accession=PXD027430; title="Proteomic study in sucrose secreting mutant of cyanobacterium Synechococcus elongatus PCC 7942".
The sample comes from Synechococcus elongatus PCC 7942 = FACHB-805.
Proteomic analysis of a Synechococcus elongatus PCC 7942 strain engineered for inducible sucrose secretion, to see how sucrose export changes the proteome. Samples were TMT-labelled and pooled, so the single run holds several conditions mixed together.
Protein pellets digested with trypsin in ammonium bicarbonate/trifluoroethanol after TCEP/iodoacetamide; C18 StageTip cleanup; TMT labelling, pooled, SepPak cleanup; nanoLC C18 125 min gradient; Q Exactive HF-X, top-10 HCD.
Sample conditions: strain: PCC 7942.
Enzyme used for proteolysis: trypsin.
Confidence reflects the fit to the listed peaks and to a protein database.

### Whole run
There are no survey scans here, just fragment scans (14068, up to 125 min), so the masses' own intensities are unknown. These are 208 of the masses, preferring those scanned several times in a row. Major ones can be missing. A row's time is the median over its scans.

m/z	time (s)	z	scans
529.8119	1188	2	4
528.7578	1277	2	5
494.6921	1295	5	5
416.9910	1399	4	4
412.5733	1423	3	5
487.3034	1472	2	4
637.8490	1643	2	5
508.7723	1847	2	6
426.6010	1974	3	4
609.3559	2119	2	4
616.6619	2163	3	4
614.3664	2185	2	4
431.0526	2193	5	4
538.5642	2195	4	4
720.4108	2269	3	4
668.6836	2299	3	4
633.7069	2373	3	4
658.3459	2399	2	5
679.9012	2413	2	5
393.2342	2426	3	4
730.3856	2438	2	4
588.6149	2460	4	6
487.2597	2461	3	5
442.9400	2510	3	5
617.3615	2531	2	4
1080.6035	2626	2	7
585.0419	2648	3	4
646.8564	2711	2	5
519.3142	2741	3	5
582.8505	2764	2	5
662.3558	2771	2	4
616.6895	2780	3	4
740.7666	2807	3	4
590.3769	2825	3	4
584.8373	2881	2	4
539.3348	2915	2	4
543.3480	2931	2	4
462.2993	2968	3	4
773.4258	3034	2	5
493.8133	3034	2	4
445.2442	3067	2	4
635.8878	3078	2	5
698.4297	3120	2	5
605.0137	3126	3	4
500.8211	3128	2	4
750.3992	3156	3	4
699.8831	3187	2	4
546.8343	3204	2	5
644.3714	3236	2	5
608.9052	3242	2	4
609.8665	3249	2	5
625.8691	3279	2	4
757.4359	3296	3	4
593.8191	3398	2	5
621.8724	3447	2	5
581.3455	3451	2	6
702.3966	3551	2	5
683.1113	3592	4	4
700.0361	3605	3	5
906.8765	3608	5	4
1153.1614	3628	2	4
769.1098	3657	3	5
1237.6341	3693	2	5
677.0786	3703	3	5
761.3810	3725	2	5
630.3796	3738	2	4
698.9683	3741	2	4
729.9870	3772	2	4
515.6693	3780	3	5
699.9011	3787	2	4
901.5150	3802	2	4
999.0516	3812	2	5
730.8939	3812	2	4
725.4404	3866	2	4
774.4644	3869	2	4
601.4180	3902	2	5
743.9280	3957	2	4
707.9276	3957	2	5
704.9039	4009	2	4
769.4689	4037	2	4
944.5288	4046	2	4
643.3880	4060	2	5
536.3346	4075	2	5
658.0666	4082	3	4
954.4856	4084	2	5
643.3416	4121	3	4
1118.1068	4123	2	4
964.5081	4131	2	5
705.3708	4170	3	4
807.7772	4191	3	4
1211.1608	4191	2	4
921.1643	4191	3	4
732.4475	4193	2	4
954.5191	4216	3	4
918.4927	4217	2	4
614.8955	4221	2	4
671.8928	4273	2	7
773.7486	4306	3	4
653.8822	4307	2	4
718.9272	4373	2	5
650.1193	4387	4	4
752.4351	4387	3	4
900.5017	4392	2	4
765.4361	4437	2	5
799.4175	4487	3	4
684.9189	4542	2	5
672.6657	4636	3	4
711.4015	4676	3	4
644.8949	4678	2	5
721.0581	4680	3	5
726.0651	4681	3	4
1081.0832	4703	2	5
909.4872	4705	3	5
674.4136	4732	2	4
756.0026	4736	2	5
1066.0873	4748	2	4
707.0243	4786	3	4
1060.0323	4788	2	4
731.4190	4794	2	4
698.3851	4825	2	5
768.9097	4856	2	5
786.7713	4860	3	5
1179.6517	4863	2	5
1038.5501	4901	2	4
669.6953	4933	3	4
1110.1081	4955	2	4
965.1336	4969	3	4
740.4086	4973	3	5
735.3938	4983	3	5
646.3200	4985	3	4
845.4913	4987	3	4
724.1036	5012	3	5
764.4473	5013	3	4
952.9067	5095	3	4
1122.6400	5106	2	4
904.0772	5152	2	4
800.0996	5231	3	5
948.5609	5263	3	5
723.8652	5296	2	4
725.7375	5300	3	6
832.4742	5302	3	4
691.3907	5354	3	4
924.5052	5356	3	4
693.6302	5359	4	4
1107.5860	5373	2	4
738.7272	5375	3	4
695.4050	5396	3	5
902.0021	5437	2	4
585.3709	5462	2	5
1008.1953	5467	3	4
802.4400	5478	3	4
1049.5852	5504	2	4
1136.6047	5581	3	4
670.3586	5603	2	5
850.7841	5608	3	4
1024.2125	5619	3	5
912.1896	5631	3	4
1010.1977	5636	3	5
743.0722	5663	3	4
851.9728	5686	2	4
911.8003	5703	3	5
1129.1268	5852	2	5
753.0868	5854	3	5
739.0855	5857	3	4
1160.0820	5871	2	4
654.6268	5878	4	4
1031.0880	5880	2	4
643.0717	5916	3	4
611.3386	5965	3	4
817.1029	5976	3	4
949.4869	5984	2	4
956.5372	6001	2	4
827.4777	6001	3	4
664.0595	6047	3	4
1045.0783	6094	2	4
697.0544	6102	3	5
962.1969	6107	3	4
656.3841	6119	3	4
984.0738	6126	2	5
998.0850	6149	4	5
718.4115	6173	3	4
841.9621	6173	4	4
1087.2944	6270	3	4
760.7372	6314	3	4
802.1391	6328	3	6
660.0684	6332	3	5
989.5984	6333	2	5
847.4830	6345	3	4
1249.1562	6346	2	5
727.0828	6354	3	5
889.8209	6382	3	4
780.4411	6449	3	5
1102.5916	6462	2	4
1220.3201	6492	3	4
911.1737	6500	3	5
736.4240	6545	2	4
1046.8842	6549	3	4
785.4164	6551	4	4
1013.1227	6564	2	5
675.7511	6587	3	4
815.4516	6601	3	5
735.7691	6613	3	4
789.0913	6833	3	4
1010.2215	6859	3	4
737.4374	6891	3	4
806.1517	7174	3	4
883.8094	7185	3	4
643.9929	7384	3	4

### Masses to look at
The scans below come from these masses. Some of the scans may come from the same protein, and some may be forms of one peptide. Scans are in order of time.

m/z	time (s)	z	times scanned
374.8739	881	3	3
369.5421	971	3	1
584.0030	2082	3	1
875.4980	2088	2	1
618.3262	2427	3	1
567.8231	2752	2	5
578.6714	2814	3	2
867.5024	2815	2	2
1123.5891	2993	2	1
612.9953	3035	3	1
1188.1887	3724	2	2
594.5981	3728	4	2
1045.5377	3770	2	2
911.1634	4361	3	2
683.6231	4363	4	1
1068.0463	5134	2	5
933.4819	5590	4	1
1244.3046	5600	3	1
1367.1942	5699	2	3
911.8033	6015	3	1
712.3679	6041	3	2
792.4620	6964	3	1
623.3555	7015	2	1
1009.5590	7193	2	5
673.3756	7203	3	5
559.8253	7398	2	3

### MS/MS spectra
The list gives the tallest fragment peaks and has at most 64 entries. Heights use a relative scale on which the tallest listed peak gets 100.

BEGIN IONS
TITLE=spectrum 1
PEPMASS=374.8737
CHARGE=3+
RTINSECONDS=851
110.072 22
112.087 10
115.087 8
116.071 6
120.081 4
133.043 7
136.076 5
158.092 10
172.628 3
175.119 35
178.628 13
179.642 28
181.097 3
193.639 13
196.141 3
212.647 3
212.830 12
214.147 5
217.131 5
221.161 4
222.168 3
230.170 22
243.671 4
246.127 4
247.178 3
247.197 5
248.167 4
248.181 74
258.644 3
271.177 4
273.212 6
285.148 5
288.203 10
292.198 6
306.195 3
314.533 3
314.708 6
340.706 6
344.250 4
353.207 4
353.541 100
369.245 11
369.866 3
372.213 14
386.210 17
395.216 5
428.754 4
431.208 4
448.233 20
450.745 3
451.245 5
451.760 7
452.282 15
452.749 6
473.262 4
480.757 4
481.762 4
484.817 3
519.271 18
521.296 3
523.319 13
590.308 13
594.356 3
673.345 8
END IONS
Proposed peptides: {"(tmt)-RM(ox)AAC(cam)LR": "almost certain, 99%"}
Protein: C-phycocyanin beta subunit (cpcB1, P06539) (or a close relative)
What each peak is: imm R-NH3 = 112.087, imm C(cam) = 133.043, y1-NH3 = 158.092, y1 = 175.119, b1++ = 193.639, intact tag = 230.170, b2-NH3++ = 258.644, y2-NH3 = 271.177, y2 = 288.203, parent-CH4SO+++ = 353.541, y3-NH3 = 431.208, y3 = 448.233, y4 = 519.271, y5 = 590.308, y6-CH4SO = 673.345

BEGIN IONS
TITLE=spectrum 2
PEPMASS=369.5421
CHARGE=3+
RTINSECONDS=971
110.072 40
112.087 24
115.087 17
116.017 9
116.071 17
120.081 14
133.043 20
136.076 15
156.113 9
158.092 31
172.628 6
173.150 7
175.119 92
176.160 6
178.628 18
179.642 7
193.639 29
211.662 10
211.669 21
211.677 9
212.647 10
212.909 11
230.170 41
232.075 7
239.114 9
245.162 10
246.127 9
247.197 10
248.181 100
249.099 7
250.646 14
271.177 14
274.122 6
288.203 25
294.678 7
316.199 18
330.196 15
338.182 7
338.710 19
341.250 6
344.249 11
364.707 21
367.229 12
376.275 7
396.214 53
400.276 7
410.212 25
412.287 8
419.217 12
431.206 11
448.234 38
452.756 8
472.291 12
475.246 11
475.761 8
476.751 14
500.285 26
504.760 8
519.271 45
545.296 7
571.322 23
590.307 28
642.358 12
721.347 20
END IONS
Relative to scan 1, this peptide measures about 15.99 Da lighter. Shared peaks include scan 1's b1++, y1, y2, y3, y4 and y5.
Proposed peptides: {"(tmt)-RMAAC(cam)LR": "almost certain, 99%"}
Protein: C-phycocyanin beta subunit (cpcB1, P06539) (or a close relative)
What each peak is: imm R-NH3 = 112.087, imm C(cam) = 133.043, y1-NH3 = 158.092, y1 = 175.119, b1++ = 193.639, intact tag = 230.170, b2-NH3++ = 250.646, y2-NH3 = 271.177, internal-MAA = 274.122, y2 = 288.203, b3++ = 294.678, b4++ = 330.196, b5++ = 410.212, y3-NH3 = 431.206, y3 = 448.234, b2-NH3 = 500.285, y4 = 519.271, b3-NH3 = 571.322, y5 = 590.307, b4-NH3 = 642.358, y6 = 721.347

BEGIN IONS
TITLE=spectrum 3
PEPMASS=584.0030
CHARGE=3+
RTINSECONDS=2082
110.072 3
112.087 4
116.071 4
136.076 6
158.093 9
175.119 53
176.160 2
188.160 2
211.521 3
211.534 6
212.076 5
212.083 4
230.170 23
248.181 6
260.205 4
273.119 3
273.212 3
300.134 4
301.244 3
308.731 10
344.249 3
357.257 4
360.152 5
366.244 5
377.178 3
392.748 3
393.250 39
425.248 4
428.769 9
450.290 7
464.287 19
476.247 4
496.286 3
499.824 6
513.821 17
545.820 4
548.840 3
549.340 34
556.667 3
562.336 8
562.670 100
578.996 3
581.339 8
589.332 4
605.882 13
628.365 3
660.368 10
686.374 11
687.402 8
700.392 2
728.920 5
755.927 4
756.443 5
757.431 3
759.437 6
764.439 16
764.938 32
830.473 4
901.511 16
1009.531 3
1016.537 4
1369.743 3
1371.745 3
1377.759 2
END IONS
Proposed peptides: {"(tmt)-M(ox)K(tmt)DAAVAIVSDR": "almost certain, 99%"}
Protein: C-phycocyanin beta subunit (cpcB1, P06539) (or a close relative)
What each peak is: imm R-NH3 = 112.087, y1-NH3 = 158.093, y1 = 175.119, intact tag = 230.170, y2-NH3 = 273.119, y3-NH3 = 360.152, y3 = 377.178, b3++ = 425.248, y4 = 476.247, b5++ = 496.286, b6++ = 545.820, parent-CH4SO+++ = 562.670, b7++ = 581.339, y5 = 589.332, y6 = 660.368, y7 = 759.437, y8 = 830.473, y9 = 901.511, y10 = 1016.537

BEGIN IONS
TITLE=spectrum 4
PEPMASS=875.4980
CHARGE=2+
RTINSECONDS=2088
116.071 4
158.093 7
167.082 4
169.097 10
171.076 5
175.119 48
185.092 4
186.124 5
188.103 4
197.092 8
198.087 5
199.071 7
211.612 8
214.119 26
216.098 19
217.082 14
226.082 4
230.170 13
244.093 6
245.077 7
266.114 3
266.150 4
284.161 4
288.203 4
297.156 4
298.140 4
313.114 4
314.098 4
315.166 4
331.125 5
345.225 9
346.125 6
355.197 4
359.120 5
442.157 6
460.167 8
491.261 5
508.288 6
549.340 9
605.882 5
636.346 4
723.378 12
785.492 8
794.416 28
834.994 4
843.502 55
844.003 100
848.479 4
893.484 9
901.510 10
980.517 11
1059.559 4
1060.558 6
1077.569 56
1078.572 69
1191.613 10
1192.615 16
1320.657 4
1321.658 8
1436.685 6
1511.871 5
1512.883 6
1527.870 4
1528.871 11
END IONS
Proposed peptides: {"(tmt)-M(ox)K(tmt)DAAVAIVSDR": "about even, 60%"}
Protein: C-phycocyanin beta subunit (cpcB1, P06539) (or a close relative), if the peptide is right
What each peak is: y1-NH3 = 158.093, y1 = 175.119, intact tag = 230.170, b3-CH4SO = 785.492, parent-CH4SO++ = 843.502, parent-CH4SO++ M+1 = 844.003, y9 = 901.510

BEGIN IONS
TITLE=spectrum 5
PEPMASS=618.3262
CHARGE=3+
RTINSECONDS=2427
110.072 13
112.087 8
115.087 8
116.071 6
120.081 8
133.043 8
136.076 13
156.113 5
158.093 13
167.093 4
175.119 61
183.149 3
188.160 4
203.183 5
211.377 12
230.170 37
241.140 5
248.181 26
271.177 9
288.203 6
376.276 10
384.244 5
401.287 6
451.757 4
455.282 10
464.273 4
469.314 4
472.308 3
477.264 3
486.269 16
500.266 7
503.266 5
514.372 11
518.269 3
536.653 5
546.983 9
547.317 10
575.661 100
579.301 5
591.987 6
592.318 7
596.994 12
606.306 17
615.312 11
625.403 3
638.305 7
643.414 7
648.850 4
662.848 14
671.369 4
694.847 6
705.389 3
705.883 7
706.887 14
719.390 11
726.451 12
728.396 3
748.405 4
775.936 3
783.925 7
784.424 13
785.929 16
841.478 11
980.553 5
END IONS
Proposed peptides: {"(tmt)-M(ox)AAC(cam)LRDM(ox)EIILR": "highly likely, 90%"}
Protein: C-phycocyanin beta subunit (cpcB1, P06539) (or a close relative)
What each peak is: imm R-NH3 = 112.087, imm C(cam) = 133.043, y1-NH3 = 158.093, y1 = 175.119, intact tag = 230.170, y2-NH3 = 271.177, y2 = 288.203, b2-CH4SO = 384.244, y3 = 401.287, b3-CH4SO = 455.282, y4 = 514.372, parent-CH4SO+++ = 596.994, b4-CH4SO = 615.312, y5-H2O = 625.403, y5 = 643.414, y6-CH4SO = 726.451, b5-CH4SO = 728.396, y7-CH4SO = 841.478

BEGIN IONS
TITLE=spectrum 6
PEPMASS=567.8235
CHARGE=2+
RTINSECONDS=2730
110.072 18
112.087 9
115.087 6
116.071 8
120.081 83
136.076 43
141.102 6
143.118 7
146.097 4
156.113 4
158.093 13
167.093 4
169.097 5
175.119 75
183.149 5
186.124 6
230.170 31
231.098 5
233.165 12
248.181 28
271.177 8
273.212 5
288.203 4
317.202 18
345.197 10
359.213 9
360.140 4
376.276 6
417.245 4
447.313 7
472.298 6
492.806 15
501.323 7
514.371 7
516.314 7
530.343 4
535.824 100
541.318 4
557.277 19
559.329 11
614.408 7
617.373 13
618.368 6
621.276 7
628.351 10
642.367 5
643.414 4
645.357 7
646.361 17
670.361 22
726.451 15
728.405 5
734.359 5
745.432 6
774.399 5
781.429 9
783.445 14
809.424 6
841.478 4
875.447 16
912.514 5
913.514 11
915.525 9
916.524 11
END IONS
Compared with scan 5, this peptide measures about 718.32 Da lighter. Recurring here: scan 5's y1, y2, y4 and y5.
Proposed peptides: {"(tmt)-DM(ox)EIILR": "almost certain, 99%"}
Protein: C-phycocyanin beta subunit (cpcB1, P06539) (or a close relative)
What each peak is: imm R-NH3 = 112.087, y1-NH3 = 158.093, y1 = 175.119, intact tag = 230.170, y2-NH3 = 271.177, y2 = 288.203, a1 = 317.202, b1 = 345.197, y4 = 514.371, parent-CH4SO++ = 535.824, b3-CH4SO = 557.277, b3 = 621.276, y5 = 643.414, b4-CH4SO = 670.361, y6-CH4SO = 726.451, b4 = 734.359, b5-CH4SO = 783.445

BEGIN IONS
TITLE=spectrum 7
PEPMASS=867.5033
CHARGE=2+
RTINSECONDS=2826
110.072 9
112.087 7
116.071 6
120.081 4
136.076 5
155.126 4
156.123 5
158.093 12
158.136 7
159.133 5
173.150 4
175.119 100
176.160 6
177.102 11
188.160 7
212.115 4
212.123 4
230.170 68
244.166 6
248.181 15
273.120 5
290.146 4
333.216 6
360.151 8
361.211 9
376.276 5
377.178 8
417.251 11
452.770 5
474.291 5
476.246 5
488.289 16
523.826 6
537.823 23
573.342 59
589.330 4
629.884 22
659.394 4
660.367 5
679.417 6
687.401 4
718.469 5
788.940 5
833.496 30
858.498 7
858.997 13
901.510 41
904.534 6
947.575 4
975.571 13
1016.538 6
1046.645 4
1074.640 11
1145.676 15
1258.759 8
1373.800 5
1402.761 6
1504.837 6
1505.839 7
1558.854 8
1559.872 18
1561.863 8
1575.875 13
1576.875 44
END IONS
Relative to scan 3, the neutral mass is about 16.00 Da lighter. The peaks in common include scan 3's y1, y3, y4, y5, y6, y9 and y10. Moved by the same mass, divided by the ion's charge: scan 3's b6++ to 537.823, b7++ to 573.342.
Proposed peptides: {"(tmt)-MK(tmt)DAAVAIVSDR": "almost certain, 99%"}
Protein: C-phycocyanin beta subunit (cpcB1, P06539) (or a close relative)
What each peak is: imm R-NH3 = 112.087, y1-NH3 = 158.093, y1 = 175.119, intact tag = 230.170, y2-NH3 = 273.120, y2 = 290.146, a1 = 333.216, y3-NH3 = 360.151, b1 = 361.211, y3 = 377.178, y4 = 476.246, b6++ = 537.823, b7++ = 573.342, y5 = 589.330, b8++ = 629.884, y6 = 660.367, b9++ = 679.417, y11++ = 687.401, b2 = 718.469, b3 = 833.496, parent-H2O++ = 858.498, parent-NH3++ = 858.997, y9 = 901.510, b4 = 904.534, a5 = 947.575, b5 = 975.571, y10 = 1016.538, a6 = 1046.645, b6 = 1074.640, b7 = 1145.676, b8 = 1258.759, y11 = 1373.800

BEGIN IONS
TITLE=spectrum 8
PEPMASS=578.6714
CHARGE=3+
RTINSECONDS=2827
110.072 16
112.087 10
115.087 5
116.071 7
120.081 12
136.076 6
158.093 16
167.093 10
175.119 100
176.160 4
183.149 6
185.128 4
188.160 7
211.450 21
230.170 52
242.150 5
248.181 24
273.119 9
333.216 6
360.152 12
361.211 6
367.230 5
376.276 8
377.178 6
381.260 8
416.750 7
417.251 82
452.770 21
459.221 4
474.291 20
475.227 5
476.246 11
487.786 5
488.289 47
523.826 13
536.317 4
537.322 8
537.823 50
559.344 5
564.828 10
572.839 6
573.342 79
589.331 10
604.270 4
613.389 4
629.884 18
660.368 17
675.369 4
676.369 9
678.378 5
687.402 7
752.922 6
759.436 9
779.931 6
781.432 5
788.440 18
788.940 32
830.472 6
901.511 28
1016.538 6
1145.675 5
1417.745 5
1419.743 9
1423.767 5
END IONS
Same neutral mass as scan 7, in a different charge state and at about the same time. Shared peaks include scan 7's y1, y3, y4, y5, y6, y9, y10 and y11++.
Proposed peptides: {"(tmt)-MK(tmt)DAAVAIVSDR": "almost certain, 99%"}
Protein: C-phycocyanin beta subunit (cpcB1, P06539) (or a close relative)
What each peak is: imm R-NH3 = 112.087, y1-NH3 = 158.093, y1 = 175.119, internal-AI = 185.128, intact tag = 230.170, internal-AAV = 242.150, y2-NH3 = 273.119, a1 = 333.216, y3-NH3 = 360.152, b1 = 361.211, y3 = 377.178, b3++ = 417.251, b4++ = 452.770, y4-NH3 = 459.221, y4 = 476.246, b5++ = 488.289, b6++ = 537.823, b7-NH3++ = 564.828, b7++ = 573.342, y5 = 589.331, b8++ = 629.884, y6 = 660.368, y11++ = 687.402, y7 = 759.436, y8 = 830.472, y9 = 901.511, y10 = 1016.538, b7 = 1145.675

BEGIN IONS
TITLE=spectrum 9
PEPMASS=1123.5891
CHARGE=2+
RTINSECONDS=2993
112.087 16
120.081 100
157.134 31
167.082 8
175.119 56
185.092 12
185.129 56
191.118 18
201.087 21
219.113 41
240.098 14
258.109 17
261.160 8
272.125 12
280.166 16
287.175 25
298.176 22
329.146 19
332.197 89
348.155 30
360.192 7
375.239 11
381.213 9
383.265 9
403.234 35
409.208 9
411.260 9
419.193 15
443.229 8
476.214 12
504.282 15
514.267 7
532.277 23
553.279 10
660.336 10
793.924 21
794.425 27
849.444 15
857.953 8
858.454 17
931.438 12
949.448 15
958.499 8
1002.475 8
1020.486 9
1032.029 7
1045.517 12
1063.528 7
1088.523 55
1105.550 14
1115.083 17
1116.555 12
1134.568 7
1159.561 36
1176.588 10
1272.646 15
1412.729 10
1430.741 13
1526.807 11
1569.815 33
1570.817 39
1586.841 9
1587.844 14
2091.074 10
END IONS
Proposed peptides: {"ALFAEQPSLIAPGGNAYTNRR": "highly likely, 90%"}
Protein: C-phycocyanin beta subunit (cpcB1, P06539)
What each peak is: imm R-NH3 = 112.087, imm F = 120.081, a2 = 157.134, internal-PS-H2O = 167.082, y1 = 175.119, internal-PS = 185.092, b2 = 185.129, internal-FA-CO = 191.118, internal-AE = 201.087, internal-FA = 219.113, internal-EQ-H2O = 240.098, internal-EQ = 258.109, internal-LF = 261.160, internal-PSL-H2O = 280.166, internal-PSL = 298.176, internal-AEQ = 329.146, b3 = 332.197, internal-FAE = 348.155, a4 = 375.239, b4 = 403.234, internal-PSLI = 411.260, internal-FAEQ = 476.214, a5 = 504.282, b5-H2O = 514.267, b5 = 532.277, y10++ = 553.279, b6 = 660.336, y15++ = 793.924, y15++ M+1 = 794.425, y16-NH3++ = 849.444, y16++ = 857.953, y10-NH3 = 1088.523, y10 = 1105.550, parent-NH3++ = 1115.083, y11-NH3 = 1159.561, y11 = 1176.588, y12-NH3 = 1272.646, y15-NH3 = 1569.815, y15-NH3 M+1 = 1570.817, y15 = 1586.841, y15 M+1 = 1587.844

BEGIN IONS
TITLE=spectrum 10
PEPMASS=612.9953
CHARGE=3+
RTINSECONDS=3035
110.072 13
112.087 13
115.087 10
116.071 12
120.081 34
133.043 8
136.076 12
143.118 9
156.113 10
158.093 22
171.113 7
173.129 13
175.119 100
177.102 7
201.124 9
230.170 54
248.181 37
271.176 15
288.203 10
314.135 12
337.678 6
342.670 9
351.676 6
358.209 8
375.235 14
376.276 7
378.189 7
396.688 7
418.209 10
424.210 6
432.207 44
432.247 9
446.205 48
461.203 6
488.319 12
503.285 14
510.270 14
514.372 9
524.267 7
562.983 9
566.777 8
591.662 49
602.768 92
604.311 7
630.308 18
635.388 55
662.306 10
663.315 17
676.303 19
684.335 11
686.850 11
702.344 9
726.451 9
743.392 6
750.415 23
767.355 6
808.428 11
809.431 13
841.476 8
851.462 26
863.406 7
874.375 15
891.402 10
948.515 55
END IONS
Compared with scan 5, this peptide measures about 15.99 Da lighter. Recurring here: that scan's y1, y2 and y4.
Proposed peptides: {"(tmt)-MAAC(cam)LRDM(ox)EIILR": "almost certain, 99%"}
Protein: C-phycocyanin beta subunit (cpcB1, P06539) (or a close relative)
What each peak is: imm R-NH3 = 112.087, imm C(cam) = 133.043, y1-NH3 = 158.093, y1 = 175.119, intact tag = 230.170, y2-NH3 = 271.176, y2 = 288.203, b2 = 432.247, b3 = 503.285, y4 = 514.372, b7++ = 524.267, parent-CH4SO+++ = 591.662, b9++ = 662.306, b4 = 663.315, y6-CH4SO = 726.451, y7-CH4SO = 841.476

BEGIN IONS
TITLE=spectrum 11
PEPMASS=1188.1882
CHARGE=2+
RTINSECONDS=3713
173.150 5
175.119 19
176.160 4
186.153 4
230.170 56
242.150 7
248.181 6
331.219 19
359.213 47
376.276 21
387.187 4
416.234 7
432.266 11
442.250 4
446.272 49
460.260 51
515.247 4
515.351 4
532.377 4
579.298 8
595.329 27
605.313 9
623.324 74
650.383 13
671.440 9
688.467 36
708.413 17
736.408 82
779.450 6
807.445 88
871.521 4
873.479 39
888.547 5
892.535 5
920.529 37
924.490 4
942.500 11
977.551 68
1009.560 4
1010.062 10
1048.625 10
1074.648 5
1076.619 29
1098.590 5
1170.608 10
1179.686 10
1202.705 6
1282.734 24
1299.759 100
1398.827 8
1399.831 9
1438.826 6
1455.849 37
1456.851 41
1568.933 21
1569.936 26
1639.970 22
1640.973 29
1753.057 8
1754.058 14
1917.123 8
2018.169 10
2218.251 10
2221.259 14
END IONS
Proposed peptides: {"(tmt)-ETYLALGVPGASVAEGVRK(tmt)": "almost certain, 99%"}
Protein: C-phycocyanin beta subunit (cpcB1, P06539) (or a close relative)
What each peak is: intact tag = 230.170, internal-ALG = 242.150, a1 = 331.219, b1 = 359.213, y1 = 376.276, internal-SVAE = 387.187, a2 = 432.266, b2-H2O = 442.250, b2 = 460.260, y2-NH3 = 515.351, y2 = 532.377, a3 = 595.329, b3-H2O = 605.313, b3 = 623.324, y11++ = 650.383, y4-NH3 = 671.440, y4 = 688.467, a4 = 708.413, b4 = 736.408, a5 = 779.450, b5 = 807.445, y6-NH3 = 871.521, y6 = 888.547, a6 = 892.535, b6 = 920.529, b7 = 977.551, a8 = 1048.625, y8 = 1074.648, b8 = 1076.619, parent-NH3++ = 1179.686, y10 = 1202.705, y11-NH3 = 1282.734, y11 = 1299.759, y12 = 1398.827, y12 M+1 = 1399.831, y13-NH3 = 1438.826, y13 = 1455.849, y13 M+1 = 1456.851, y14 = 1568.933, y14 M+1 = 1569.936, y15 = 1639.970, y15 M+1 = 1640.973, y16 = 1753.057, y16 M+1 = 1754.058

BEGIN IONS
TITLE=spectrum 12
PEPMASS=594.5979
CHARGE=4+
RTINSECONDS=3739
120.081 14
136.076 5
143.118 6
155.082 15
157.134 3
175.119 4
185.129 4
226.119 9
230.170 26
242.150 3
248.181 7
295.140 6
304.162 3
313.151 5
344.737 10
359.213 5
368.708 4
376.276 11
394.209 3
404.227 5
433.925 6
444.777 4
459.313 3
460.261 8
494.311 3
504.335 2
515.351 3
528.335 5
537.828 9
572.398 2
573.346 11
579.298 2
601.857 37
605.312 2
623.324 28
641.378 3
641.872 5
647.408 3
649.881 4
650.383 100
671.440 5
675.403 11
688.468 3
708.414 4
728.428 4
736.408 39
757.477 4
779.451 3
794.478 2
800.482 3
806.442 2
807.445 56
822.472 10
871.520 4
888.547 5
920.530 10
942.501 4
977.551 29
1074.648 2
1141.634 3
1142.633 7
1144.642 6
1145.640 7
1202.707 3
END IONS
The same neutral mass as scan 11, at another charge and at about the same time. Recurring here: scan 11's b6, b7, y1, y4, y6, y8, y10 and y11++.
Proposed peptides: {"(tmt)-ETYLALGVPGASVAEGVRK(tmt)": "almost certain, 99%"}
Protein: C-phycocyanin beta subunit (cpcB1, P06539) (or a close relative)
What each peak is: imm Y = 136.076, internal-PG = 155.082, internal-LA-CO = 157.134, internal-LA = 185.129, internal-PGA = 226.119, intact tag = 230.170, internal-ALG = 242.150, internal-PGAS = 313.151, y4++ = 344.737, b1 = 359.213, y1 = 376.276, y11+++ = 433.925, y6++ = 444.777, b2 = 460.261, y7++ = 494.311, y2-NH3 = 515.351, y8++ = 537.828, y9++ = 573.346, y10++ = 601.857, b3-H2O = 605.312, b3 = 623.324, y11-H2O++ = 641.378, y11-NH3++ = 641.872, y11++ = 650.383, y4-NH3 = 671.440, y4 = 688.468, a4 = 708.414, y13++ = 728.428, b4 = 736.408, a5 = 779.451, y5-NH3 = 800.482, b5 = 807.445, y6-NH3 = 871.520, y6 = 888.547, b6 = 920.530, b7 = 977.551, y8 = 1074.648, y10 = 1202.707

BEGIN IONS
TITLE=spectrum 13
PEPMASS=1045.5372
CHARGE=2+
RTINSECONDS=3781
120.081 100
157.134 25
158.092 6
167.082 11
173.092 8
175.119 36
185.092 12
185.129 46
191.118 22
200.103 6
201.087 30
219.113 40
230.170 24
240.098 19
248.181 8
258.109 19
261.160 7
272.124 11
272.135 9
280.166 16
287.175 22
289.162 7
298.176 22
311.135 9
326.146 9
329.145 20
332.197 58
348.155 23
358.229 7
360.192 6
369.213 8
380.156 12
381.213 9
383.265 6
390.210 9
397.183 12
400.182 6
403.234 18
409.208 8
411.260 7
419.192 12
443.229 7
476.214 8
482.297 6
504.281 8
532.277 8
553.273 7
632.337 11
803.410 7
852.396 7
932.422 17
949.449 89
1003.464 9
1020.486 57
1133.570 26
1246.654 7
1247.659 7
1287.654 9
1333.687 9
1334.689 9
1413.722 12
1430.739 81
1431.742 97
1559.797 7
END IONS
Against scan 9, this peptide measures about 156.10 Da lighter. Shared peaks include scan 9's b2, b3, b4, b5 and y1. Moved by the same mass: that scan's y10 to 949.449 (y9 here), y11 to 1020.486 (y10 here), y15 to 1430.739 (y14 here).
Proposed peptides: {"ALFAEQPSLIAPGGNAYTNR": "almost certain, 99%"}
Protein: C-phycocyanin beta subunit (cpcB1, P06539)
What each peak is: imm F = 120.081, a2 = 157.134, y1-NH3 = 158.092, internal-PS-H2O = 167.082, internal-AE-CO = 173.092, y1 = 175.119, internal-PS = 185.092, b2 = 185.129, internal-FA-CO = 191.118, internal-AE = 201.087, internal-FA = 219.113, internal-EQ-H2O = 240.098, internal-EQ = 258.109, internal-LF = 261.160, y2-NH3 = 272.135, internal-PSL-H2O = 280.166, y2 = 289.162, internal-PSL = 298.176, internal-AEQ-H2O = 311.135, internal-PGGN = 326.146, internal-AEQ = 329.145, b3 = 332.197, internal-FAE = 348.155, y3 = 390.210, internal-PGGNA = 397.183, b4 = 403.234, internal-PSLI = 411.260, internal-FAEQ = 476.214, internal-PSLIA = 482.297, a5 = 504.281, b5 = 532.277, y4 = 553.273, y8 = 852.396, y9-NH3 = 932.422, y9 = 949.449, y10-NH3 = 1003.464, y10 = 1020.486, y11 = 1133.570, y12 = 1246.654, y12 M+1 = 1247.659, y13 = 1333.687, y13 M+1 = 1334.689, y14-NH3 = 1413.722, y14 = 1430.739, y14 M+1 = 1431.742

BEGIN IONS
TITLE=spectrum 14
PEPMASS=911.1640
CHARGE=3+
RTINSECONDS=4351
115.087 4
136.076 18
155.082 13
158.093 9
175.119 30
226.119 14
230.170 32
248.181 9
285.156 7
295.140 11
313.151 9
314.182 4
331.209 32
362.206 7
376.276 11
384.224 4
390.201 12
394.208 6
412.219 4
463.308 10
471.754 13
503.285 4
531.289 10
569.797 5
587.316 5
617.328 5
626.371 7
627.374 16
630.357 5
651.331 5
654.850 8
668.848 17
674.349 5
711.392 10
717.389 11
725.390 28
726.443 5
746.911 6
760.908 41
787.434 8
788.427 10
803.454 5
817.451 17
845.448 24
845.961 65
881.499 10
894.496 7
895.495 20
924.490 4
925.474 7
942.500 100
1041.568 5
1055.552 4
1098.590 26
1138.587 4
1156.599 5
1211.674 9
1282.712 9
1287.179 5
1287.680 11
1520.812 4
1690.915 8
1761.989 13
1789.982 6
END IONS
Proposed peptides: {"(tmt)-C(cam)LNGLRETYLALGVPGASVAEGVR": "almost certain, 99%"}
Protein: C-phycocyanin beta subunit (cpcB1, P06539) (or a close relative)
What each peak is: imm Y = 136.076, internal-PG = 155.082, y1-NH3 = 158.093, y1 = 175.119, internal-PGA = 226.119, intact tag = 230.170, internal-LNG = 285.156, internal-PGAS = 313.151, y3-NH3 = 314.182, y3 = 331.209, a1 = 362.206, b1 = 390.201, internal-PGASV = 412.219, y10++ = 471.754, b2 = 503.285, y5 = 531.289, b8++ = 587.316, b3 = 617.328, y6 = 630.357, b9++ = 668.848, b4 = 674.349, y7 = 717.389, b10++ = 725.390, b11++ = 760.908, b5 = 787.434, y8 = 788.427, b12++ = 817.451, y9 = 845.448, b13++ = 845.961, b14++ = 895.495, y10-H2O = 924.490, y10-NH3 = 925.474, y10 = 942.500, y11 = 1041.568, b7-NH3 = 1055.552, y12 = 1098.590, b8-NH3 = 1156.599, y13 = 1211.674, y14 = 1282.712, b11 = 1520.812, b13 = 1690.915, a14 = 1761.989, b14 = 1789.982

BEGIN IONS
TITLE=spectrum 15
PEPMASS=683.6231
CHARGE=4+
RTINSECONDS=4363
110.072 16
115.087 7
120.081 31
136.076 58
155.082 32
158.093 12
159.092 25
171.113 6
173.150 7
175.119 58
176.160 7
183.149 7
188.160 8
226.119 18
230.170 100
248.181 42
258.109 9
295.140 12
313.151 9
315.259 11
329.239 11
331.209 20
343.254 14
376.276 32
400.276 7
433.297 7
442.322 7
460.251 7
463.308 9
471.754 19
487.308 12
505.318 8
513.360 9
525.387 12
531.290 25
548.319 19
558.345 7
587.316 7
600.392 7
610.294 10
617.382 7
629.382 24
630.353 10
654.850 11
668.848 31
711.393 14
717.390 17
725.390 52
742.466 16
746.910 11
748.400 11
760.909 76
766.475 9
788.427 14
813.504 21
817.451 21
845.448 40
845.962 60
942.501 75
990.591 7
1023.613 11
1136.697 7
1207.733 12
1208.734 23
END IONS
The same neutral mass as scan 14, in a different charge state and at about the same time. Shared peaks include scan 14's y3, y5, y6, y7, y8, y9, y10 and y10++.
Proposed peptides: {"(tmt)-C(cam)LNGLRETYLALGVPGASVAEGVR": "almost certain, 98%"}
Protein: C-phycocyanin beta subunit (cpcB1, P06539) (or a close relative)
What each peak is: imm Y = 136.076, internal-PG = 155.082, y1-NH3 = 158.093, internal-GL = 171.113, y1 = 175.119, internal-PGA = 226.119, intact tag = 230.170, internal-AEG = 258.109, internal-PGAS = 313.151, y3 = 331.209, y4 = 460.251, y10++ = 471.754, y5 = 531.290, b8++ = 587.316, y6 = 630.353, b9++ = 668.848, y7 = 717.390, b10++ = 725.390, b11++ = 760.909, y8 = 788.427, b12++ = 817.451, y9 = 845.448, b13++ = 845.962, y10 = 942.501

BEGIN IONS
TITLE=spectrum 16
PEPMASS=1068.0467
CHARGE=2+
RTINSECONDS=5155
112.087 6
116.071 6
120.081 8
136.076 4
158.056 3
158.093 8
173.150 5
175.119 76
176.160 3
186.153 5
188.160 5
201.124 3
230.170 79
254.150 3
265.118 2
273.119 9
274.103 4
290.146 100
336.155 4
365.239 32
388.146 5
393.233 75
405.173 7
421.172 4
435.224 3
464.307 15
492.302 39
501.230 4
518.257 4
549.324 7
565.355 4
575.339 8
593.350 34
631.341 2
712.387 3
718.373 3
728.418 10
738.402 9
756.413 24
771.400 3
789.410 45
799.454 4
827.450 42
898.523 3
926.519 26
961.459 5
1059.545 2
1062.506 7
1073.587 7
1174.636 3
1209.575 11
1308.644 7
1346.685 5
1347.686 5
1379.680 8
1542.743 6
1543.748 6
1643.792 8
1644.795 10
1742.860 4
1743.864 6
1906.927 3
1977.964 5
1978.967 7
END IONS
Proposed peptides: {"(tmt)-YVTYAVFTGDASILDDR": "almost certain, 99%"}
Protein: C-phycocyanin beta subunit (cpcB1, P06539) (or a close relative)
What each peak is: imm R-NH3 = 112.087, imm F = 120.081, imm Y = 136.076, y1-NH3 = 158.093, y1 = 175.119, internal-VT = 201.124, intact tag = 230.170, internal-TY = 265.118, y2-NH3 = 273.119, internal-TGD = 274.103, y2 = 290.146, internal-TYA = 336.155, a1 = 365.239, y3-NH3 = 388.146, b1 = 393.233, y3 = 405.173, internal-FTGD = 421.172, internal-VTYA = 435.224, a2 = 464.307, b2 = 492.302, y4-NH3 = 501.230, y4 = 518.257, a3 = 565.355, b3-H2O = 575.339, b3 = 593.350, y5 = 631.341, y6 = 718.373, a4 = 728.418, b4-H2O = 738.402, b4 = 756.413, y7-H2O = 771.400, y7 = 789.410, a5 = 799.454, b5 = 827.450, a6 = 898.523, b6 = 926.519, y9 = 961.459, y10 = 1062.506, b7 = 1073.587, b8 = 1174.636, y11 = 1209.575, y12 = 1308.644, b10 = 1346.685, b10 M+1 = 1347.686, y13 = 1379.680, y14 = 1542.743, y14 M+1 = 1543.748, y15 = 1643.792, y15 M+1 = 1644.795, y16 = 1742.860, y16 M+1 = 1743.864

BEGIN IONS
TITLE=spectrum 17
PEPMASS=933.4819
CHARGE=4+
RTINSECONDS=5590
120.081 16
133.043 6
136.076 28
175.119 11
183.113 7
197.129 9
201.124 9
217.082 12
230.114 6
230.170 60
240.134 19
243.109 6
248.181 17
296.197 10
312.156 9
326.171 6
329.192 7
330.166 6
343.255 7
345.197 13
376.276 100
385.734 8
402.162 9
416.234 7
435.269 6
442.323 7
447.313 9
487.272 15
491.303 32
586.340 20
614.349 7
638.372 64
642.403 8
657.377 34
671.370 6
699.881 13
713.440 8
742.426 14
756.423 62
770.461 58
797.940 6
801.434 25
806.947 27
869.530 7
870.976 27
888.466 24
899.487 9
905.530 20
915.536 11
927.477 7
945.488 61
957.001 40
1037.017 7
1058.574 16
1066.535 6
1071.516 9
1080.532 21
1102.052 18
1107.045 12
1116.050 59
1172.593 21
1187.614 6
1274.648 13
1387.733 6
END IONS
Proposed peptides: {"(tmt)-DAAVAIVSDRNGITQGDC(cam)SAIISELGSYFDK(tmt)": "almost certain, 99%"}
Protein: C-phycocyanin beta subunit (cpcB1, P06539) (or a close relative)
What each peak is: imm F = 120.081, imm C(cam) = 133.043, imm Y = 136.076, internal-IS-H2O = 183.113, internal-IS = 201.124, internal-SE = 217.082, internal-TQ = 230.114, intact tag = 230.170, internal-ISE-H2O = 312.156, internal-ISE = 330.166, b1 = 345.197, y1 = 376.276, internal-TQGD = 402.162, b2 = 416.234, b3 = 487.272, y2 = 491.303, b4 = 586.340, b10++ = 614.349, y3 = 638.372, b5 = 657.377, b11++ = 671.370, b12++ = 699.881, b13++ = 756.423, b6 = 770.461, b14-H2O++ = 797.940, y4 = 801.434, b14++ = 806.947, b7 = 869.530, b15++ = 870.976, y5 = 888.466, b16++ = 899.487, y6-H2O = 927.477, y6 = 945.488, b17++ = 957.001, b18++ = 1037.017, y7 = 1058.574, b19++ = 1080.532, b20-H2O++ = 1107.045, b20++ = 1116.050, b21++ = 1172.593, y8 = 1187.614, y9 = 1274.648, y10 = 1387.733

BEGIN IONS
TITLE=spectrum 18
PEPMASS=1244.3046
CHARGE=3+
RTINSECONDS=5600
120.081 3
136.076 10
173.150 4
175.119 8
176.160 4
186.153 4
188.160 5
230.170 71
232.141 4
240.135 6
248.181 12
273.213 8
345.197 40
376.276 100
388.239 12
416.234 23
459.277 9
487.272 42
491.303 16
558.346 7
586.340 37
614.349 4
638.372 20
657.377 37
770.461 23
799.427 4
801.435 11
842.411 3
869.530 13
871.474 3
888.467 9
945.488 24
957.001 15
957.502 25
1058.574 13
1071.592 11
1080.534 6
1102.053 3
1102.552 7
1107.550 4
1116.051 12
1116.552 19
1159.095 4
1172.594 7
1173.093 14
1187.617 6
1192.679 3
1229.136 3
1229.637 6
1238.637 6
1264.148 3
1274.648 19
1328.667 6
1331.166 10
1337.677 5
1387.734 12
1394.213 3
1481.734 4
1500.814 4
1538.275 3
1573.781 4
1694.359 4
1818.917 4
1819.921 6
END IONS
The same neutral mass as scan 17, at another charge and at about the same time. The peaks in common include scan 17's y3, y4, y5, y6, y7, y8, y9 and y10.
Proposed peptides: {"(tmt)-DAAVAIVSDRNGITQGDC(cam)SAIISELGSYFDK(tmt)": "almost certain, 99%"}
Protein: C-phycocyanin beta subunit (cpcB1, P06539) (or a close relative)
What each peak is: imm F = 120.081, imm Y = 136.076, intact tag = 230.170, b1 = 345.197, y1 = 376.276, a2 = 388.239, b2 = 416.234, a3 = 459.277, b3 = 487.272, y2 = 491.303, a4 = 558.346, b4 = 586.340, b10++ = 614.349, y3 = 638.372, b5 = 657.377, b6 = 770.461, y4 = 801.435, b7 = 869.530, y5 = 888.467, y6 = 945.488, b17++ = 957.001, b17++ M+1 = 957.502, y7 = 1058.574, b9 = 1071.592, b19++ = 1080.534, b20++ = 1116.051, b20++ M+1 = 1116.552, b21++ = 1172.594, b21++ M+1 = 1173.093, y8 = 1187.617, b22++ = 1229.136, b22++ M+1 = 1229.637, parent-NH3+++ = 1238.637, b23-NH3++ = 1264.148, y9 = 1274.648, b24-NH3++ = 1328.667, y10 = 1387.734, y11 = 1500.814, b28-H2O++ = 1538.275, y14 = 1818.917, y14 M+1 = 1819.921

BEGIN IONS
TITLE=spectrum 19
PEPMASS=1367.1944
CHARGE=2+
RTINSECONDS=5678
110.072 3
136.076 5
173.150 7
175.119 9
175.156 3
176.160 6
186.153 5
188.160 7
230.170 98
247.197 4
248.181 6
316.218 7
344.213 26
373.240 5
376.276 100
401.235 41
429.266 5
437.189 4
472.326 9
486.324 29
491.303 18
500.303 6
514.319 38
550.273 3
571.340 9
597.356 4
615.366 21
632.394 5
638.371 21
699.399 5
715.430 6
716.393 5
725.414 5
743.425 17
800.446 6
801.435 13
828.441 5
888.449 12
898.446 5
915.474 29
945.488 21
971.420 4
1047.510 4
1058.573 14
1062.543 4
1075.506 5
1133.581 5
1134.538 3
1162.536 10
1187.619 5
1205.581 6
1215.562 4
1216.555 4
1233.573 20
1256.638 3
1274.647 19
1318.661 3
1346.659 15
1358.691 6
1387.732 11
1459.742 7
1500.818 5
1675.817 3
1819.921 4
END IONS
Compared with scan 18, the neutral mass is about 997.52 Da lighter. Recurring here: scan 18's y3, y4, y6, y7, y8, y9, y10 and y11.
Proposed peptides: {"(tmt)-NGITQGDC(cam)SAIISELGSYFDK(tmt)": "almost certain, 99%"}
Protein: C-phycocyanin beta subunit (cpcB1, P06539) (or a close relative)
What each peak is: imm Y = 136.076, intact tag = 230.170, a1 = 316.218, b1 = 344.213, a2 = 373.240, y1 = 376.276, b2 = 401.235, a3 = 486.324, y2 = 491.303, b3 = 514.319, b4-H2O = 597.356, b4 = 615.366, y3 = 638.371, a5 = 715.430, b5-H2O = 725.414, b5 = 743.425, b6 = 800.446, y4 = 801.435, b7-NH3 = 898.446, b7 = 915.474, y6 = 945.488, a8 = 1047.510, y7 = 1058.573, b8 = 1075.506, a9 = 1134.538, b9 = 1162.536, y8 = 1187.619, a10 = 1205.581, b10-H2O = 1215.562, b10-NH3 = 1216.555, b10 = 1233.573, y9-H2O = 1256.638, y9 = 1274.647, a11 = 1318.661, b11 = 1346.659, parent-NH3++ = 1358.691, y10 = 1387.732, b12 = 1459.742, y11 = 1500.818, b14 = 1675.817

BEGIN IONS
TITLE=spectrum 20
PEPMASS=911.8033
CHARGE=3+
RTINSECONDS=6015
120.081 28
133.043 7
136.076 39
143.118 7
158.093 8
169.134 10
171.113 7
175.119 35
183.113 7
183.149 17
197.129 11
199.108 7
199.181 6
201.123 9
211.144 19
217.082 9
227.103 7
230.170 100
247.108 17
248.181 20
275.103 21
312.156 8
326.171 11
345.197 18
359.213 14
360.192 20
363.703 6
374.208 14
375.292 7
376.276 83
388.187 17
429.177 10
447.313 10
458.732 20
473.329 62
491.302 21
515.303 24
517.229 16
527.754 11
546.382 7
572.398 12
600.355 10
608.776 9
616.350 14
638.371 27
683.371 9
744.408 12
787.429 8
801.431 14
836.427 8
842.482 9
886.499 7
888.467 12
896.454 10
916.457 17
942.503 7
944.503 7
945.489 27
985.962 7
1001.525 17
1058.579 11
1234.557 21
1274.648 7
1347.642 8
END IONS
Same neutral mass as scan 19, at another charge, but 6 min later. The peaks in common include that scan's y1, y2, y3, y4, y6, y7 and y9.
Proposed peptides: {"(tmt)-NGITQGDC(cam)SAIISELGSYFDK(tmt)": "highly likely, 90%"}
Protein: C-phycocyanin beta subunit (cpcB1, P06539) (or a close relative)
What each peak is: imm F = 120.081, imm C(cam) = 133.043, imm Y = 136.076, intact tag = 230.170, y1 = 376.276, y2 = 491.302, y3 = 638.371, y4 = 801.431, y5 = 888.467, y6 = 945.489, y7 = 1058.579, y9 = 1274.648

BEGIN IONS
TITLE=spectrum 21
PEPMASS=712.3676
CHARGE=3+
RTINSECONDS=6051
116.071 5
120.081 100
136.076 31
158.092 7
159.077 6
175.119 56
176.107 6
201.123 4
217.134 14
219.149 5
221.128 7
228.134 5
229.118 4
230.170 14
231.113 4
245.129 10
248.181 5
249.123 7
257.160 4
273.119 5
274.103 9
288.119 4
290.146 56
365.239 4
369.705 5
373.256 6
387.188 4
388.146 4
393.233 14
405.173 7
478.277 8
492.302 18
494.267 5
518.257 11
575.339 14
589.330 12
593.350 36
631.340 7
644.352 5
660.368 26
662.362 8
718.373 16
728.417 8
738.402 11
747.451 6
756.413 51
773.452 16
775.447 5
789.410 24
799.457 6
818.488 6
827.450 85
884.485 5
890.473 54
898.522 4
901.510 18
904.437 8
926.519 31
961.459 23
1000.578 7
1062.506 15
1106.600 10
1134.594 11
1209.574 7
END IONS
Same neutral mass as scan 16, in a different charge state, but 15 min later. The peaks in common include scan 16's y3, y4, y5, y6, y7, y9, y10 and y11.
Proposed peptides: {"(tmt)-YVTYAVFTGDASILDDR": "almost certain, 99%"}
Protein: C-phycocyanin beta subunit (cpcB1, P06539) (or a close relative)
What each peak is: imm F = 120.081, imm Y = 136.076, y1-NH3 = 158.092, internal-TG = 159.077, y1 = 175.119, internal-VT = 201.123, internal-FT-CO = 221.128, internal-LD = 229.118, intact tag = 230.170, internal-FT-H2O = 231.113, internal-FT = 249.123, y2-NH3 = 273.119, internal-TGD = 274.103, y2 = 290.146, a1 = 365.239, internal-DASI = 387.188, y3-NH3 = 388.146, b1 = 393.233, y3 = 405.173, b2 = 492.302, y4 = 518.257, b3-H2O = 575.339, b3 = 593.350, y5 = 631.340, y6 = 718.373, a4 = 728.417, b4-H2O = 738.402, b4 = 756.413, y7 = 789.410, a5 = 799.457, b5 = 827.450, a6 = 898.522, y8 = 904.437, b6 = 926.519, y9 = 961.459, y10 = 1062.506, y11 = 1209.574

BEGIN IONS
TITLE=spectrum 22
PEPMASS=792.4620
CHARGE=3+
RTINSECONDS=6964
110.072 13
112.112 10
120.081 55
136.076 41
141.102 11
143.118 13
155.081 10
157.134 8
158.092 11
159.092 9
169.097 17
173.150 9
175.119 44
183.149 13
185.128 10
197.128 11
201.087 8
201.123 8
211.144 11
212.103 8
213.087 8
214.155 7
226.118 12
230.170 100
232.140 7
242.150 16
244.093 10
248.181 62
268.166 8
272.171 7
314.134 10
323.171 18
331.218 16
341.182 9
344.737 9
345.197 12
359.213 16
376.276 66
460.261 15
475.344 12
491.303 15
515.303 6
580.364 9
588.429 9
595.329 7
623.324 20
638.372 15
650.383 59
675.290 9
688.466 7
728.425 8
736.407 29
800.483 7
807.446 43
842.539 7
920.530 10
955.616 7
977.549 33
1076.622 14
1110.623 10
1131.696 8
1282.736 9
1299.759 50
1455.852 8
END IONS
The same neutral mass as scan 12, at another charge, but 54 min later. Shared peaks include scan 12's b5, b6, b7, y1, y4, y4++, y11++ and y13++.
Proposed peptides: {"(tmt)-ETYLALGVPGASVAEGVRK(tmt)": "almost certain, 99%"}
Protein: C-phycocyanin beta subunit (cpcB1, P06539) (or a close relative)
What each peak is: imm Y = 136.076, internal-PG = 155.081, internal-LA-CO = 157.134, internal-LA = 185.128, internal-VP = 197.128, internal-AE = 201.087, internal-PGA = 226.118, intact tag = 230.170, internal-ALG = 242.150, a1 = 331.218, y4++ = 344.737, b1 = 359.213, y1 = 376.276, b2 = 460.261, a3 = 595.329, b3 = 623.324, y11++ = 650.383, y4 = 688.466, y13++ = 728.425, b4 = 736.407, y5-NH3 = 800.483, b5 = 807.446, b6 = 920.530, b7 = 977.549, b8 = 1076.622, y11-NH3 = 1282.736, y11 = 1299.759, y13 = 1455.852

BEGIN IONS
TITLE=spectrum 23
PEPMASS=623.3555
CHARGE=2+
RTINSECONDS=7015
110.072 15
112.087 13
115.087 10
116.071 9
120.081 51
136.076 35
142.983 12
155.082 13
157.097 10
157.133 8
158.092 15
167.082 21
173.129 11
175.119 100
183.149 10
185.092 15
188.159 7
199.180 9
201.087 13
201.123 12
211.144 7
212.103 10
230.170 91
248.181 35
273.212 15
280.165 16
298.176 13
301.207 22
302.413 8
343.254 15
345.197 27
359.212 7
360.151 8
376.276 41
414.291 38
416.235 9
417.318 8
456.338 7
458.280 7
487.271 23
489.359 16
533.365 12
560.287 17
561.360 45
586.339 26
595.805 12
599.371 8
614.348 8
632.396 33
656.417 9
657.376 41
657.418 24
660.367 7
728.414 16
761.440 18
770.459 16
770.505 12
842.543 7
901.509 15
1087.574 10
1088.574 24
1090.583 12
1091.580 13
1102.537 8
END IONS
Against scan 7, the neutral mass is about 488.30 Da lighter. Recurring here: that scan's y1, y6 and y9. Moved by the same mass: that scan's b3 to 345.197 (b1 here), b4 to 416.235 (b2 here), b5 to 487.271 (b3 here), b6 to 586.339 (b4 here), b7 to 657.376 (b5 here).
Proposed peptides: {"(tmt)-DAAVAIVSDR": "almost certain, 99%"}
Protein: C-phycocyanin beta subunit (cpcB1, P06539) (or a close relative)
What each peak is: imm R-NH3 = 112.087, y1-NH3 = 158.092, y1 = 175.119, intact tag = 230.170, b1 = 345.197, y3-NH3 = 360.151, b2 = 416.235, b3 = 487.271, b4 = 586.339, parent-H2O++ = 614.348, b5 = 657.376, y6 = 660.367, b6 = 770.459, y9 = 901.509

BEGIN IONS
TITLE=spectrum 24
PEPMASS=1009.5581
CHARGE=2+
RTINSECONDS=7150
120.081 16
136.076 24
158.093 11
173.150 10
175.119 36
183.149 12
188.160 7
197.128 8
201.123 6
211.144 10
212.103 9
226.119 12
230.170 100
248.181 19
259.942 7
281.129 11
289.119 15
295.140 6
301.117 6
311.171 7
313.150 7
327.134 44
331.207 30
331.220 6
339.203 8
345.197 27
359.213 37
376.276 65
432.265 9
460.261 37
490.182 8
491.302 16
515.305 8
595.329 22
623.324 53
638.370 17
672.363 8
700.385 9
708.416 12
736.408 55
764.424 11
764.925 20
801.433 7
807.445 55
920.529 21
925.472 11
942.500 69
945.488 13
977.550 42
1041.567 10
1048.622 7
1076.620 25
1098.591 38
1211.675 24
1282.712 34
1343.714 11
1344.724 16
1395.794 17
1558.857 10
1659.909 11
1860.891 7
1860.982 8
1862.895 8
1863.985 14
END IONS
Relative to scan 11, this peptide measures about 357.26 Da lighter. Recurring here: scan 11's b1, b2, b3, b4, b5, b6, b7 and b8. Shifted by that mass: scan 11's y2 to 175.119 (y1 here), y4 to 331.207 (y3 here), y11 to 942.500 (y10 here), y12 to 1041.567 (y11 here), y13 to 1098.591 (y12 here).
Proposed peptides: {"(tmt)-ETYLALGVPGASVAEGVR": "almost certain, 99%"}
Protein: C-phycocyanin beta subunit (cpcB1, P06539) (or a close relative)
What each peak is: imm Y = 136.076, y1-NH3 = 158.093, y1 = 175.119, internal-VP = 197.128, internal-PGA = 226.119, intact tag = 230.170, internal-GVPG = 311.171, internal-PGAS = 313.150, y3 = 331.207, a1 = 331.220, b1 = 359.213, a2 = 432.265, b2 = 460.261, a3 = 595.329, b3 = 623.324, a4 = 708.416, b4 = 736.408, b5 = 807.445, b6 = 920.529, y10-NH3 = 925.472, y10 = 942.500, b7 = 977.550, y11 = 1041.567, a8 = 1048.622, b8 = 1076.620, y12 = 1098.591, y13 = 1211.675, y14 = 1282.712, y15 = 1395.794, b14 = 1558.857, y17 = 1659.909

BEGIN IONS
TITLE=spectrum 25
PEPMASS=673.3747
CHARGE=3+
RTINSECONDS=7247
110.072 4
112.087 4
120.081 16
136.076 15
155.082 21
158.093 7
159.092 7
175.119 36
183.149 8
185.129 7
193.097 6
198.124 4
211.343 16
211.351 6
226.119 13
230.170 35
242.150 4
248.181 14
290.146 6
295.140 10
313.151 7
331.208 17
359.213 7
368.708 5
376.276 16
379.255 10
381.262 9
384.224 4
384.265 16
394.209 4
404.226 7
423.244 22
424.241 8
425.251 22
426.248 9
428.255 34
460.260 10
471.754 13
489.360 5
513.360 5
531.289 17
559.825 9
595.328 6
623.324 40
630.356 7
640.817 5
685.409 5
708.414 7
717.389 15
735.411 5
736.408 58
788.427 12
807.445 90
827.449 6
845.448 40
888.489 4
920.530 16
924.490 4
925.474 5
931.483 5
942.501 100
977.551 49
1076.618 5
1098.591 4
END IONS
Same neutral mass as scan 24, at another charge, but 2 min later. Shared peaks include scan 24's b5, b6, b7, b8, y1, y3, y10 and y12.
Proposed peptides: {"(tmt)-ETYLALGVPGASVAEGVR": "almost certain, 99%"}
Protein: C-phycocyanin beta subunit (cpcB1, P06539) (or a close relative)
What each peak is: imm R-NH3 = 112.087, imm Y = 136.076, internal-PG = 155.082, y1-NH3 = 158.093, y1 = 175.119, internal-LA = 185.129, internal-PGA = 226.119, intact tag = 230.170, internal-ALG = 242.150, internal-PGAS = 313.151, y3 = 331.208, b1 = 359.213, b2 = 460.260, y10++ = 471.754, y5 = 531.289, a3 = 595.328, b3 = 623.324, y6 = 630.356, a4 = 708.414, y7 = 717.389, b4 = 736.408, y8 = 788.427, b5 = 807.445, y9 = 845.448, b6 = 920.530, y10-H2O = 924.490, y10-NH3 = 925.474, y10 = 942.501, b7 = 977.551, b8 = 1076.618, y12 = 1098.591

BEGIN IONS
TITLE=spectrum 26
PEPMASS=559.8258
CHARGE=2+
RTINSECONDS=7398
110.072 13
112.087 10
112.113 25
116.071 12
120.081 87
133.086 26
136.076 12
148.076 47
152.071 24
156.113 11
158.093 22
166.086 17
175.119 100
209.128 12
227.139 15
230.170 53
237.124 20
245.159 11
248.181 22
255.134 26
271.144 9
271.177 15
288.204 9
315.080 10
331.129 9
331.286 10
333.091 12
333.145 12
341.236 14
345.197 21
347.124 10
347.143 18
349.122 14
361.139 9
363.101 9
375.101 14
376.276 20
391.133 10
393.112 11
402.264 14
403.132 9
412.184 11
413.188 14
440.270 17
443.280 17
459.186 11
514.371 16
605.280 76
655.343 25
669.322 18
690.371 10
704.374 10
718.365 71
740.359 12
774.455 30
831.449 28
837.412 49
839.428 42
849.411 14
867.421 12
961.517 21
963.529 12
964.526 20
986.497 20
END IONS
Against scan 6, the neutral mass is about 16.00 Da lighter. Shared peaks include that scan's b1, y1, y2 and y4. Shifted by that mass: that scan's b3 to 605.280, b4 to 718.365.
Proposed peptides: {"(tmt)-DMEIILR": "almost certain, 99%"}
Protein: C-phycocyanin beta subunit (cpcB1, P06539) (or a close relative)
What each peak is: imm R-NH3 = 112.087, y1-NH3 = 158.093, y1 = 175.119, intact tag = 230.170, y2-NH3 = 271.177, y2 = 288.204, b1 = 345.197, y4 = 514.371, b3 = 605.280, a4 = 690.371, b4 = 718.365, y6 = 774.455, b5 = 831.449

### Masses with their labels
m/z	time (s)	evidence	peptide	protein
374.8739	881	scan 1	(tmt)-RM(ox)AAC(cam)LR	cpcB1 (or a close relative)
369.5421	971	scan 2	(tmt)-RMAAC(cam)LR	cpcB1 (or a close relative)
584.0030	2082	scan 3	(tmt)-M(ox)K(tmt)DAAVAIVSDR	cpcB1 (or a close relative)
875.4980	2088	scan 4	(tmt)-M(ox)K(tmt)DAAVAIVSDR (uncertain)	cpcB1 (or a close relative), if the peptide is right
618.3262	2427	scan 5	(tmt)-M(ox)AAC(cam)LRDM(ox)EIILR	cpcB1 (or a close relative)
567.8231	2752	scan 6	(tmt)-DM(ox)EIILR	cpcB1 (or a close relative)
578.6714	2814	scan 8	(tmt)-MK(tmt)DAAVAIVSDR	cpcB1 (or a close relative)
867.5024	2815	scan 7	(tmt)-MK(tmt)DAAVAIVSDR	cpcB1 (or a close relative)
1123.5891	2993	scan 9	ALFAEQPSLIAPGGNAYTNRR	cpcB1
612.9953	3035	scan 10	(tmt)-MAAC(cam)LRDM(ox)EIILR	cpcB1 (or a close relative)
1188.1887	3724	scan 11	(tmt)-ETYLALGVPGASVAEGVRK(tmt)	cpcB1 (or a close relative)
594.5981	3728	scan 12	(tmt)-ETYLALGVPGASVAEGVRK(tmt)	cpcB1 (or a close relative)
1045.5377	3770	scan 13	ALFAEQPSLIAPGGNAYTNR	cpcB1
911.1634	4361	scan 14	(tmt)-C(cam)LNGLRETYLALGVPGASVAEGVR	cpcB1 (or a close relative)
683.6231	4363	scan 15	(tmt)-C(cam)LNGLRETYLALGVPGASVAEGVR	cpcB1 (or a close relative)
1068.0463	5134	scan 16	(tmt)-YVTYAVFTGDASILDDR	cpcB1 (or a close relative)
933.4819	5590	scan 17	(tmt)-DAAVAIVSDRNGITQGDC(cam)SAIISELGSYFDK(tmt)	cpcB1 (or a close relative)
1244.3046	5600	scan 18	(tmt)-DAAVAIVSDRNGITQGDC(cam)SAIISELGSYFDK(tmt)	cpcB1 (or a close relative)
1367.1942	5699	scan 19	(tmt)-NGITQGDC(cam)SAIISELGSYFDK(tmt)	cpcB1 (or a close relative)
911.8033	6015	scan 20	(tmt)-NGITQGDC(cam)SAIISELGSYFDK(tmt)	cpcB1 (or a close relative)
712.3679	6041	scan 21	(tmt)-YVTYAVFTGDASILDDR	cpcB1 (or a close relative)
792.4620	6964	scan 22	(tmt)-ETYLALGVPGASVAEGVRK(tmt)	cpcB1 (or a close relative)
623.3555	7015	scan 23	(tmt)-DAAVAIVSDR	cpcB1 (or a close relative)
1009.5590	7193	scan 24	(tmt)-ETYLALGVPGASVAEGVR	cpcB1 (or a close relative)
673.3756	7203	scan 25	(tmt)-ETYLALGVPGASVAEGVR	cpcB1 (or a close relative)
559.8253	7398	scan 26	(tmt)-DMEIILR	cpcB1 (or a close relative)

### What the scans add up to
- Scans 1, 2, 3, 5, 6, 7, 8, 9, 10, 11, 12, 13, 14, 15, 16, 17, 18, 19, 20, 21, 22, 23, 24, 25 and 26: 13 peptides of C-phycocyanin beta subunit (cpcB1, P06539). These scans cover residues 59-167 of its 173 residues. 11 of the peptides could also come from a close relative. Scan 4 may belong here too.